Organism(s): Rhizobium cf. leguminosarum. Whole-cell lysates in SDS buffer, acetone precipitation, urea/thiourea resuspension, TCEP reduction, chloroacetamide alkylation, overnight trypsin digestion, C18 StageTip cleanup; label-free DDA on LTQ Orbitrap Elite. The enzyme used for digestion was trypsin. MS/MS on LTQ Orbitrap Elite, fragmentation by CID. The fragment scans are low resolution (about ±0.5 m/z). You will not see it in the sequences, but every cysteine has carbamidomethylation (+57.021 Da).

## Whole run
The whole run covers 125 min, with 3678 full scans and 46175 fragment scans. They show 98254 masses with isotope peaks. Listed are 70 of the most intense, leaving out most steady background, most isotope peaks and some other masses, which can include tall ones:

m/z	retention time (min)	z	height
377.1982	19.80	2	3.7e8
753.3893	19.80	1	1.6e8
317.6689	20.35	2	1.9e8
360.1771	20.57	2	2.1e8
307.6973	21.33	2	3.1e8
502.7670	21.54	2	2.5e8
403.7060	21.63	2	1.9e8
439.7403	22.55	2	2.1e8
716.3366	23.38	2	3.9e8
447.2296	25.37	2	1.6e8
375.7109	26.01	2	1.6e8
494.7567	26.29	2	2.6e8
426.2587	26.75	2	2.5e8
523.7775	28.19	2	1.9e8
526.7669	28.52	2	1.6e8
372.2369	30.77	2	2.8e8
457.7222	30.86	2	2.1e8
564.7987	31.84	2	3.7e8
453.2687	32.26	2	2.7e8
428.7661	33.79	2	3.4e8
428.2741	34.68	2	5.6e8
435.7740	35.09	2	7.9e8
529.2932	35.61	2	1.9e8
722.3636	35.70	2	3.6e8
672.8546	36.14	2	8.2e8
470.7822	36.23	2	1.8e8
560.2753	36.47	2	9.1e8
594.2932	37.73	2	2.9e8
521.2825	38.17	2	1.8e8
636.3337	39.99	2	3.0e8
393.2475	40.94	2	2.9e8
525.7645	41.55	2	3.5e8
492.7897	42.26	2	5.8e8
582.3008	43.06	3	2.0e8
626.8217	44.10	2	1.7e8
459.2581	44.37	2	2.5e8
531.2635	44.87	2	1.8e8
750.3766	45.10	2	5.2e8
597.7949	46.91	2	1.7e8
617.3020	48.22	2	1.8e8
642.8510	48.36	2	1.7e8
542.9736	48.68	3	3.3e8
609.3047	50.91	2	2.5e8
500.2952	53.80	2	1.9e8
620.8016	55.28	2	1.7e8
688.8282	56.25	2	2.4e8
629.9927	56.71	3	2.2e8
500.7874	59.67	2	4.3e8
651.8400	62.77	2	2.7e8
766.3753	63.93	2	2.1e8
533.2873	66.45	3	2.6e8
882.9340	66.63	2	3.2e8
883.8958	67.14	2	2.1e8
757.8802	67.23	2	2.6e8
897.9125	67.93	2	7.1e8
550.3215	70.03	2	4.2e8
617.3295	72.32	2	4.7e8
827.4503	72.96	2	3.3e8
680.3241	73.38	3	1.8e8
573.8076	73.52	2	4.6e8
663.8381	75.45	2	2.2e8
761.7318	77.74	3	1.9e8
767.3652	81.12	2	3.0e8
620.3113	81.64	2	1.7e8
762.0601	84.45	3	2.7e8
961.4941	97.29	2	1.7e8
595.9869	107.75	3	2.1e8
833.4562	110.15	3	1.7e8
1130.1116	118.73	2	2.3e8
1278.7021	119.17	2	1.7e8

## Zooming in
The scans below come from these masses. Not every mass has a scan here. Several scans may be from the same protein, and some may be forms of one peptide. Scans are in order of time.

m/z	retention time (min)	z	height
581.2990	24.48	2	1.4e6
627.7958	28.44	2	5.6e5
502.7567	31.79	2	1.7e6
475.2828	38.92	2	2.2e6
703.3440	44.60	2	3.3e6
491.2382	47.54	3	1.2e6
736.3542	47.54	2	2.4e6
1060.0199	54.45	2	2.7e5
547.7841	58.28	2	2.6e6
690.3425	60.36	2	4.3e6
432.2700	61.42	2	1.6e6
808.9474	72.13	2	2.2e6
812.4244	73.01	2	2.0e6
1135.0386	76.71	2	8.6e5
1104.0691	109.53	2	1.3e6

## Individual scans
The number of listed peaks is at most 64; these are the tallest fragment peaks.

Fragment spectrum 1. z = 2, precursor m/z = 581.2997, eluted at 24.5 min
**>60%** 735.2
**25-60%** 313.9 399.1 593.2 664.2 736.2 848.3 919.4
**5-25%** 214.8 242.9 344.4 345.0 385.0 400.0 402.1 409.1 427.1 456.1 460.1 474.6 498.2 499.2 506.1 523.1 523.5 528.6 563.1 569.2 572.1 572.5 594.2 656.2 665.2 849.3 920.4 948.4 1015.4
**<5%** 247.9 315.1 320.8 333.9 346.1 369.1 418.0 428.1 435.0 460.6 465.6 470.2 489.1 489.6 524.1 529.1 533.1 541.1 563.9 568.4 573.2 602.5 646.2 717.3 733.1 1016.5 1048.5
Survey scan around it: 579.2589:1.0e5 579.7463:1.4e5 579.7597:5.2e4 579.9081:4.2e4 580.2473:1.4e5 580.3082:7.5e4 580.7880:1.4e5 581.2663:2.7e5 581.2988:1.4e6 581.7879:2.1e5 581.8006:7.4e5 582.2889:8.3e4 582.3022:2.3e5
Marked peaks:
ion	m/z
y7	735.2
y5	593.2
y6	664.2
y9	919.4
b3	313.9
y7 M+1	736.2
a4	399.1
y8	848.3
b4	427.1
b2	242.9
precursor-H2O 2+	572.1
b6	569.2
b5	498.2
y9 M+1	920.4
b10	1015.4
y4	506.1
y6 M+1	665.2
b4-H2O	409.1
y5 M+1	594.2
y8 M+1	849.3
b7	656.2
b5 M+1	499.2
y9 2+	460.1
b10 M+1	1016.5
y7-H2O	717.3
y6-H2O	646.2
a5	470.2
y4-NH3	489.1
b4 M+1	428.1
y3	346.1
Match: IEAIAASCQAK 99%

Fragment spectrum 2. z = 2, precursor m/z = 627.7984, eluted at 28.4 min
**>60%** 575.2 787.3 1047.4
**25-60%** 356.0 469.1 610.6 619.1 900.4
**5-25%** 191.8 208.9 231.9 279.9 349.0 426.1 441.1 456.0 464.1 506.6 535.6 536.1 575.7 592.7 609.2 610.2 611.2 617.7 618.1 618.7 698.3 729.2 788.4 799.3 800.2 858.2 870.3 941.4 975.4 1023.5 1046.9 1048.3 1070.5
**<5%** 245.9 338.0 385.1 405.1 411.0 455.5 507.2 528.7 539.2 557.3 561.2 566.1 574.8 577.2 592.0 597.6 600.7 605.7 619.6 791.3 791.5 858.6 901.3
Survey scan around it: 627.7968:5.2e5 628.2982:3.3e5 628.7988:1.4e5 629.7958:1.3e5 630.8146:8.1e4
Marked peaks:
ion	m/z
precursor-H2O 2+	619.1
y5-NH3 or b7-H2O	610.2
y11 2+	592.7
y7	799.3
y3	349.0
b10-H2O	975.4
y5-H2O	609.2
y8	870.3
y6	698.3
y9	941.4
y4	464.1
y10	1070.5
b6-H2O	539.2
b4	385.1
b8	791.3
b6	557.3
Match: ALEAATAYDSSR 99%

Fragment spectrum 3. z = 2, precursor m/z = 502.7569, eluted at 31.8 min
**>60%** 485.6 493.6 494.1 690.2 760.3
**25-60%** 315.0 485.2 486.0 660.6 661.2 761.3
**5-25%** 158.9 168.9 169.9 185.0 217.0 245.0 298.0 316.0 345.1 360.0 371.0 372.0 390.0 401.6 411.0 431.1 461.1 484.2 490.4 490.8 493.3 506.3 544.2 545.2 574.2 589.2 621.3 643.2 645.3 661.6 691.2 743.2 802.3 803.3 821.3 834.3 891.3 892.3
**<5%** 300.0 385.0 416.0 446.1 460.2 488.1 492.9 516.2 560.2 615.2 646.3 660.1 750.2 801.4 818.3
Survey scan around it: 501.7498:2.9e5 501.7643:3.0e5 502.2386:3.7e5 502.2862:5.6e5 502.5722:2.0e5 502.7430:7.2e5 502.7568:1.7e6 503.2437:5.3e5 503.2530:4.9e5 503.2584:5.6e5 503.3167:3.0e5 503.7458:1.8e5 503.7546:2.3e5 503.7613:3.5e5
Marked peaks:
ion	m/z
precursor-H2O 2+	493.6
y7	760.3
y7 M+1	761.3
y4	461.1
y5	574.2
a2	217.0
b2	245.0
b5	544.2
b4	431.1
y6	645.3
y8	891.3
b3	360.0
y3	390.0
a5	516.2
y8 2+	446.1
b6	615.2
y6 M+1	646.3
Match: LMDAIAQDK 99%

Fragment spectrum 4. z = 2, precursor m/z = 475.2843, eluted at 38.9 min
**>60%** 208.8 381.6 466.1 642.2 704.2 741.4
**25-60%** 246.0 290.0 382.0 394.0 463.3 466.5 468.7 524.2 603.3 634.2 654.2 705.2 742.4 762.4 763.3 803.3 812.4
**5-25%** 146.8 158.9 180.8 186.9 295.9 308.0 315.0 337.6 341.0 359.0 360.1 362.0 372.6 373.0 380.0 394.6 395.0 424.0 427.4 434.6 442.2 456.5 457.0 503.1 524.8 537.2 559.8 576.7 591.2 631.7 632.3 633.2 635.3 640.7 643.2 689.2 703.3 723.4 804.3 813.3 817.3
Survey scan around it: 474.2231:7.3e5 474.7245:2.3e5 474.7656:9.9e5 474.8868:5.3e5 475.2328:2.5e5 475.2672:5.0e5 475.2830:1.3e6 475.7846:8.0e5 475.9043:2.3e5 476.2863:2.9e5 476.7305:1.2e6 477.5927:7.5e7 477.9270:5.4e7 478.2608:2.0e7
Marked peaks:
ion	m/z
precursor-H2O 2+	466.1
y6	741.4
y5	642.2
b6	704.2
b2	208.8
y7	812.4
b7	803.3
y2	246.0
b3-H2O	290.0
y6 M+1	742.4
b6 M+1	705.2
b3	308.0
y7 M+1	813.3
y5 M+1	643.2
b7 M+1	804.3
b5	591.2
y3	359.0
y1	146.8
immonium W	158.9
Match: HAVPWLVK 80%; else another sequence or form 20%

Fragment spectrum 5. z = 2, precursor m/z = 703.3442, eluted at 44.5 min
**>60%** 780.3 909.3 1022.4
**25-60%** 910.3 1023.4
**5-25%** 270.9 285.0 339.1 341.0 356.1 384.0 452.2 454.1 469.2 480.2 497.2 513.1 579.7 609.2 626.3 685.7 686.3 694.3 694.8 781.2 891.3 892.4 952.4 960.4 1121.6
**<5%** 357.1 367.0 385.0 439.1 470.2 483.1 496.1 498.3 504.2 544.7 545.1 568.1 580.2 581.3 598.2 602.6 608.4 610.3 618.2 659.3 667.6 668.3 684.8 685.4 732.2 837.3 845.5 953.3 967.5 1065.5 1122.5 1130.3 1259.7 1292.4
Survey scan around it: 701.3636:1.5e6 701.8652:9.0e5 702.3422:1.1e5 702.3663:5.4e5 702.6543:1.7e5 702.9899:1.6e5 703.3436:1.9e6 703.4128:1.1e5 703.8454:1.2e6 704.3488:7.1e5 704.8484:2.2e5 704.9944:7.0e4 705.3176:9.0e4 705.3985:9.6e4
Marked peaks:
ion	m/z
y8	1022.4
y7	909.3
y6	780.3
y8 M+1	1023.4
y7 M+1	910.3
b4	384.0
a4	356.1
y6 M+1	781.2
b6	626.3
b5	497.2
b5-NH3	480.2
b3	285.0
b6-NH3 or y10-H2O 2+	609.2
y7-H2O	891.3
a5	469.2
y9	1121.6
precursor-H2O 2+	694.3
y9 M+1	1122.5
b6-H2O	608.4
b9	967.5
b5 M+1	498.3
y3	439.1
y4	568.1
y10 2+	618.2
b4 M+1	385.0
Match: IGNVIEPDEYEK 99%

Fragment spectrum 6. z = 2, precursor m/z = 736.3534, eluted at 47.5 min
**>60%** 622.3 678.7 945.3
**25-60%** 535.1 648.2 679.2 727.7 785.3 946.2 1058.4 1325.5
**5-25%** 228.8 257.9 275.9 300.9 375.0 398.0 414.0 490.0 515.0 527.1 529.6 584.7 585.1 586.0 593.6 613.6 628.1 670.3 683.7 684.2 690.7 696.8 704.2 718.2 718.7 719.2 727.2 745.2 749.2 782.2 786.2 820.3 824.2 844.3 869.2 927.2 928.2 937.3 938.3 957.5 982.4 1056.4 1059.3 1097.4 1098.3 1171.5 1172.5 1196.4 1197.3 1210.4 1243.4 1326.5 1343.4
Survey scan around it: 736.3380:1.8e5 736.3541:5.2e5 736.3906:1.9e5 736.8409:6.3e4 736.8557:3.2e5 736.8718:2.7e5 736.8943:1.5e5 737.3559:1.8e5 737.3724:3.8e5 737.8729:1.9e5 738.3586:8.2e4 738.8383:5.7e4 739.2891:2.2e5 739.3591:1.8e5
Marked peaks:
ion	m/z
y10 2+	622.3
y11 2+	678.7
y7	945.3
y8	1058.4
y7 M+1	946.2
y4	535.1
precursor-H2O 2+	727.7
y6	785.3
b11	1325.5
y5	648.2
b8	937.3
b9	1097.4
b10	1196.4
y8 M+1	1059.3
b11 M+1	1326.5
b4	414.0
b10 M+1	1197.3
y3	375.0
y6 M+1	786.2
b5	527.1
y9-H2O 2+	584.7
b7	824.2
y10	1243.4
b8 M+1	938.3
b9 M+1	1098.3
b2	228.8
y9 2+	593.6
y7-NH3	928.2
y7-H2O	927.2
y8 2+	529.6
Match: DLGQICHLCVEK 99%

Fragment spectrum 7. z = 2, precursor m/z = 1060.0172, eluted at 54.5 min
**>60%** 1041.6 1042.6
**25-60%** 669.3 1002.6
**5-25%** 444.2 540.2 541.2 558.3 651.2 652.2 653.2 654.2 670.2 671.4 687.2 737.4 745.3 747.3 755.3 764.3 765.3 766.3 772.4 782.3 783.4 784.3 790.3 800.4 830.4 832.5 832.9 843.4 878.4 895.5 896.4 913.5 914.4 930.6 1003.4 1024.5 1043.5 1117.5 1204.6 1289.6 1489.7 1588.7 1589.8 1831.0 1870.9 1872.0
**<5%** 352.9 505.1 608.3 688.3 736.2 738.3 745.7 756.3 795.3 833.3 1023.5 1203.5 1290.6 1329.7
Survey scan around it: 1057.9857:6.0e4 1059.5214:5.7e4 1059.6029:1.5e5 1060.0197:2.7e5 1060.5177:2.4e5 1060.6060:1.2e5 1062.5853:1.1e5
Marked peaks:
ion	m/z
b9	1002.6
b12	1289.6
b14	1489.7
y11	1117.5
b15	1588.7
b7-H2O	772.4
b7	790.3
b14 2+	745.3
y8	830.4
b15 M+1	1589.8
b17	1831.0
b12 M+1	1290.6
y13	1329.7
Match: DNIAYGRPDATDAEVIEAAK 90%

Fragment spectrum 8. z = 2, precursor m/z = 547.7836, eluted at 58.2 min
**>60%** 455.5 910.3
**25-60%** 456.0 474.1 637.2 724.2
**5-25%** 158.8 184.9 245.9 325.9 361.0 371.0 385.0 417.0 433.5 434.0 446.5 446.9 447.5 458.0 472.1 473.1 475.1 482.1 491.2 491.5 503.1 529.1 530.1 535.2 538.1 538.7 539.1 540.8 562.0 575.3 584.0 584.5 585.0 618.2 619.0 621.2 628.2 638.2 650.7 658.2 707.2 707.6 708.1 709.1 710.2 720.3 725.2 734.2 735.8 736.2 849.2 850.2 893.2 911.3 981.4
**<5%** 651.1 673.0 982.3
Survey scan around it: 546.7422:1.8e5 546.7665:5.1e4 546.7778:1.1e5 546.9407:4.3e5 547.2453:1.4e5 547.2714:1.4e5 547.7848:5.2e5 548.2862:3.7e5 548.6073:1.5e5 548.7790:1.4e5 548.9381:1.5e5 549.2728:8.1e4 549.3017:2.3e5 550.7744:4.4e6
Marked peaks:
ion	m/z
y7 2+	455.5
y7	910.3
y6	724.2
y4	474.1
y5	637.2
y6-NH3	707.2
precursor-H2O 2+	538.7
y7 M+1	911.3
y2	245.9
b3	371.0
b5	621.2
y3	361.0
y8	981.4
y6 M+1	725.2
b2	184.9
b7	849.2
y8 2+	491.2
y5 M+1	638.2
b4	458.0
y7-NH3	893.2
y4 M+1	475.1
b6	734.2
immonium W	158.8
y8 M+1	982.3
Match: IAWSYIDAR 99%

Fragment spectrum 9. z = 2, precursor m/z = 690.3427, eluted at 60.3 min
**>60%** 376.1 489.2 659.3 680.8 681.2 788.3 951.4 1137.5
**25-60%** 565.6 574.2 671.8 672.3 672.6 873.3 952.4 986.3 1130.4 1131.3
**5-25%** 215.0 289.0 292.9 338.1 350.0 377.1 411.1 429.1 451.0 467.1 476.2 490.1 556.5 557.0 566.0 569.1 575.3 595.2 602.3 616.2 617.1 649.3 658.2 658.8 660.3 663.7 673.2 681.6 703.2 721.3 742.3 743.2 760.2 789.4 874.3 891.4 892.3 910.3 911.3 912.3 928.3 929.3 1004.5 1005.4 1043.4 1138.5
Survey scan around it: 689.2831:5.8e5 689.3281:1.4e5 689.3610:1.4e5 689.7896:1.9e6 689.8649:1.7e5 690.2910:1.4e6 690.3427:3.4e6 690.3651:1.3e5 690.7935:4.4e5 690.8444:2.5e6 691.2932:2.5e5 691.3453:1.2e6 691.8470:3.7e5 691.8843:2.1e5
Marked peaks:
ion	m/z
y8	951.4
y4	489.2
y3	376.1
y6	659.3
precursor-H2O 2+	681.2
y7	788.3
y10	1137.5
y8 M+1	952.4
b5-H2O	574.2
y7 M+1	789.4
b7-H2O	760.2
b9	1004.5
b8	891.4
b4-H2O	411.1
y4 M+1	490.1
y10 M+1	1138.5
y6 M+1	660.3
y5	602.3
b5-H2O M+1	575.3
b6-H2O	703.2
b6	721.3
y2	289.0
y3 M+1	377.1
a2	215.0
b9 M+1	1005.4
b8 M+1	892.3
b4	429.1
y8 2+	476.2
Match: EIGEYEGLLSNR 99%

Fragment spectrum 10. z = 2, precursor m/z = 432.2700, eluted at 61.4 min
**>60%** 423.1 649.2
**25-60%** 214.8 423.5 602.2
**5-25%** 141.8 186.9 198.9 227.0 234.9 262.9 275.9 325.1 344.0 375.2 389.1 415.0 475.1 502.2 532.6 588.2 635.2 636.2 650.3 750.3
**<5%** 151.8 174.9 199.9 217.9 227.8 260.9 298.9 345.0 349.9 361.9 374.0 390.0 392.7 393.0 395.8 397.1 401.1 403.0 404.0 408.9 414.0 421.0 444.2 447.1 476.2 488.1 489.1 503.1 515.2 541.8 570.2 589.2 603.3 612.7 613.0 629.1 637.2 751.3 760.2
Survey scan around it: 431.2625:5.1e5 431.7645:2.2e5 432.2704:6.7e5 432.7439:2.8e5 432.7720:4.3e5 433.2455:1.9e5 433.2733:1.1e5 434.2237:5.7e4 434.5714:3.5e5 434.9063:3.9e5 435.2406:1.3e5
Marked peaks:
ion	m/z
y5	649.2
precursor-H2O 2+	423.1
b2	214.8
y5 M+1	650.3
y3	389.1
y4	502.2
a2	186.9
y5 2+	325.1
b3-H2O	344.0
b4	475.1
y2	275.9
y6	750.3
b5	588.2
a4	447.1
b3	361.9
y6 M+1	751.3
y4 M+1	503.1
b4 M+1	476.2
y3 M+1	390.0
y1	174.9
b5 M+1	589.2
Match: LTFILTR 99%

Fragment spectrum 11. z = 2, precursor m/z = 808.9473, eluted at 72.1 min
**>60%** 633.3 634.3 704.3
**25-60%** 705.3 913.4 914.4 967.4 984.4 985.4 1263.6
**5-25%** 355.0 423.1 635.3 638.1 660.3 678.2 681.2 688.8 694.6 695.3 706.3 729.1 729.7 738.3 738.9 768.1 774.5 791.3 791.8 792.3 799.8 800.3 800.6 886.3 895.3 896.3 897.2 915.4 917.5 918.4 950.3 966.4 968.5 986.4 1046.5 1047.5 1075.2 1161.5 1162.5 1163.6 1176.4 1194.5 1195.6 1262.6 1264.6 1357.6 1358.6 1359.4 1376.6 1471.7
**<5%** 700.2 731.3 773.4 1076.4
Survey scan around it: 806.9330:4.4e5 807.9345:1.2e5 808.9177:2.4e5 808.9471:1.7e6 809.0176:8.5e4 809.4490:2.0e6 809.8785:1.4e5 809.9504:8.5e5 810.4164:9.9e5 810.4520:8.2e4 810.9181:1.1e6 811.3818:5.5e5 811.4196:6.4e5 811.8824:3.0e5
Marked peaks:
ion	m/z
y5	633.3
y6	704.3
b10	984.4
b9	913.4
y6 M+1	705.3
b10-NH3	967.4
b9 M+1	914.4
y11	1262.6
y12 2+	688.8
y10	1161.5
y8	917.5
y10 M+1	1162.5
b9-NH3	896.3
y13 2+	738.3
y12-NH3	1358.6
y3	423.1
b13	1357.6
b10-NH3 M+1	968.5
b4	355.0
y9	1046.5
b10-H2O	966.4
b12	1194.5
precursor-H2O 2+	799.8
b9-NH3 M+1	897.2
b12-H2O	1176.4
b9-H2O	895.3
y8 M+1	918.4
y14 2+	773.4
b7	700.2
Match: AAVITDENVAPLYLK 99%

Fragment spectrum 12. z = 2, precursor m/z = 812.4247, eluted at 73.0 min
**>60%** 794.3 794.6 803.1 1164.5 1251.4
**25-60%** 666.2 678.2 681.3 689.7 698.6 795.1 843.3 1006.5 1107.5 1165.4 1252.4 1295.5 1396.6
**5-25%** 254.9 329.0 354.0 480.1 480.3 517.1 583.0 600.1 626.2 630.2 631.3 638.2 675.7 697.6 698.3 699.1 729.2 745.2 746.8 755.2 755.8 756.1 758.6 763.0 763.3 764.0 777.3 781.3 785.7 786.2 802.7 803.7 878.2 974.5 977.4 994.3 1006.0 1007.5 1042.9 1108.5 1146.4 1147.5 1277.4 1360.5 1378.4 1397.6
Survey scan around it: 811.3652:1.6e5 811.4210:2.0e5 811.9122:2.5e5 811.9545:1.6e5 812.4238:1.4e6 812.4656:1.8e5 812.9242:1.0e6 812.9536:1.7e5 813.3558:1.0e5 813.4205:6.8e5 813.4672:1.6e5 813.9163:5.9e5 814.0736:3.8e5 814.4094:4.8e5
Marked peaks:
ion	m/z
y11	1164.5
precursor-H2O 2+	803.1
y13 2+	698.6
y8	843.3
y12	1295.5
y11 M+1	1165.4
y9	1006.5
y13	1396.6
y10 or b10	1107.5
y6	630.2
b13-H2O	1360.5
b5 or y5	517.1
y11-H2O	1146.4
b7	781.3
y7	729.2
b13	1378.4
y9 M+1	1007.5
b3	329.0
y13 M+1	1397.6
b8-NH3	878.2
b9	994.3
b6-H2O	600.1
y6 M+1	631.3
b7-H2O	763.3
y14 2+	755.8
Match: INTMGTYNVIEAAVK 99%

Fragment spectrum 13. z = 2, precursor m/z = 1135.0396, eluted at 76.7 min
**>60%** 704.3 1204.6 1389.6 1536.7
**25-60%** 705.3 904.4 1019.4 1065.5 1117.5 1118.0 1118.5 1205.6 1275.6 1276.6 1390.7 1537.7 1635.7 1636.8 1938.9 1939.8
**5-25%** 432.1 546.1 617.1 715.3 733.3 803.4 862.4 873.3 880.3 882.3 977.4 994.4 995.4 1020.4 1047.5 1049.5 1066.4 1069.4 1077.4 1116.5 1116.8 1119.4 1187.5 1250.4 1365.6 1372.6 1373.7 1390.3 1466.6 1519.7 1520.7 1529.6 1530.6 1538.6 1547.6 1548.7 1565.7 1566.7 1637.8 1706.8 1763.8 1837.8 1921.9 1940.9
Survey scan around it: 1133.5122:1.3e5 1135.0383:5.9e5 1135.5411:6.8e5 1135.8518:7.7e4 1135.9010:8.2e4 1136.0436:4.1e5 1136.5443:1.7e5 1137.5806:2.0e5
Marked peaks:
ion	m/z
y12	1204.6
y15	1536.7
y7	704.3
y14	1389.6
y15 M+1	1537.7
y12 M+1	1205.6
b11-H2O	1118.5
y13	1275.6
y16	1635.7
y13 M+1	1276.6
b10	1065.5
y9	904.4
b19	1938.9
y7 M+1	705.3
y10	1019.4
b19 M+1	1939.8
y16 M+1	1636.8
b15	1565.7
b7	733.3
b15-NH3	1548.7
b7-H2O	715.3
b15 M+1	1566.7
y11-NH3	1116.5
y8	803.4
b8	880.3
b6-NH3	617.1
b10 M+1	1066.4
b8-H2O	862.4
y15-NH3	1519.7
y10 M+1	1020.4
y21 2+	1077.4
b9	994.4
b15-H2O	1547.6
y17	1763.8
y5	546.1
b13	1365.6
y14-NH3	1372.6
y20 2+	1049.5
b18	1837.8
y14-NH3 M+1	1373.7
y15-NH3 M+1	1520.7
y17 2+	882.3
b10-H2O	1047.5
b14	1466.6
b9 M+1	995.4
y12-NH3	1187.5
b9-NH3	977.4
y4	432.1
Match: DGLGYQVFNAANDTVSANTPSK 99%

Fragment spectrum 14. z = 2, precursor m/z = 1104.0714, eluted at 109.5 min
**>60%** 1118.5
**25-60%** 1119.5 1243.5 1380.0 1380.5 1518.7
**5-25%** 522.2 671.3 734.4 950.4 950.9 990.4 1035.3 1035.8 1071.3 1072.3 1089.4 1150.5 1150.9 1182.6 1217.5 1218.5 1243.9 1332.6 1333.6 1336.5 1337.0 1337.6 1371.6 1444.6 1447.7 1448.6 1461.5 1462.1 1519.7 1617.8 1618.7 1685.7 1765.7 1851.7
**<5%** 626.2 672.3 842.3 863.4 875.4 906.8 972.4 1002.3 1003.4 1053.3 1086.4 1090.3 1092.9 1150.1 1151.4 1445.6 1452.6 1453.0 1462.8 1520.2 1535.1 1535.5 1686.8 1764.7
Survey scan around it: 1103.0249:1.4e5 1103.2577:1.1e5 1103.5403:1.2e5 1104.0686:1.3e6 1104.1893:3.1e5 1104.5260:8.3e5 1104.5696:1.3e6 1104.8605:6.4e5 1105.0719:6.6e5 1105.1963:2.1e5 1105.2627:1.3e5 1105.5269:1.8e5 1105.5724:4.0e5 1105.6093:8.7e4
Marked peaks:
ion	m/z
y10	1118.5
y10 M+1	1119.5
y14	1518.7
y13	1447.7
y12	1332.6
b11	1089.4
y13 M+1	1448.6
b11-H2O	1071.3
y14 M+1	1519.7
y8	950.4
y11	1217.5
y15	1617.8
y11 M+1	1218.5
y6	734.4
y12 M+1	1333.6
b17	1685.7
y15 M+1	1618.7
y17	1851.7
y4	522.2
b10	990.4
b7-H2O	671.3
y16 M+1	1765.7
y16	1764.7
b9	875.4
b11 M+1	1090.3
y7	863.4
b10-H2O	972.4
b17 M+1	1686.8
Match: GIGQSFVADDVPASEVISFLR 99%

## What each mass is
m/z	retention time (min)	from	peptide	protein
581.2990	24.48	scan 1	IEAIAASCQAK	aroB
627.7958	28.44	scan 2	ALEAATAYDSSR	a variant or close relative of aroB
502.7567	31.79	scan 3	LMDAIAQDK	aroB
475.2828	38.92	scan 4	HAVPWLVK (uncertain)	NAD(P)-dependent oxidoreductase (A0A7Y2W931), if the peptide is right
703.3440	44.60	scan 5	IGNVIEPDEYEK	NAD(P)-dependent oxidoreductase (A0A7Y2W931)
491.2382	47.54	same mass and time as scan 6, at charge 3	DLGQICHLCVEK	NAD(P)-dependent oxidoreductase (A0A7Y2W931)
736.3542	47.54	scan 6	DLGQICHLCVEK	NAD(P)-dependent oxidoreductase (A0A7Y2W931)
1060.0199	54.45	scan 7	DNIAYGRPDATDAEVIEAAK	ATP-binding cassette domain-containing protein (A0A179BRQ1)
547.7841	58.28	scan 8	IAWSYIDAR	NAD(P)-dependent oxidoreductase (A0A7Y2W931)
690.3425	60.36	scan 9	EIGEYEGLLSNR	NAD(P)-dependent oxidoreductase (A0A7Y2W931)
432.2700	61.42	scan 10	LTFILTR	aroB
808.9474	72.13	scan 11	AAVITDENVAPLYLK	a variant or close relative of aroB
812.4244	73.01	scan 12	INTMGTYNVIEAAVK	NAD(P)-dependent oxidoreductase (A0A7Y2W931)
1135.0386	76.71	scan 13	DGLGYQVFNAANDTVSANTPSK	NAD(P)-dependent oxidoreductase (A0A7Y2W931)
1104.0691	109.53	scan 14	GIGQSFVADDVPASEVISFLR	aroB

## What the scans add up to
- Scans 1, 2, 3, 10, 11 and 14: 6 peptides of 3-dehydroquinate synthase (aroB, B5ZSI4, Rhizobium leguminosarum) or of its close relatives.
- Scans 5, 6, 8, 9, 12 and 13: 6 peptides of NAD(P)-dependent oxidoreductase (HLI17_33155, A0A7Y2W931, Rhizobium laguerreae). These scans cover residues 100-114, 184-195, 209-251 and 266-277 of its 297 residues. Scan 4 may belong here too.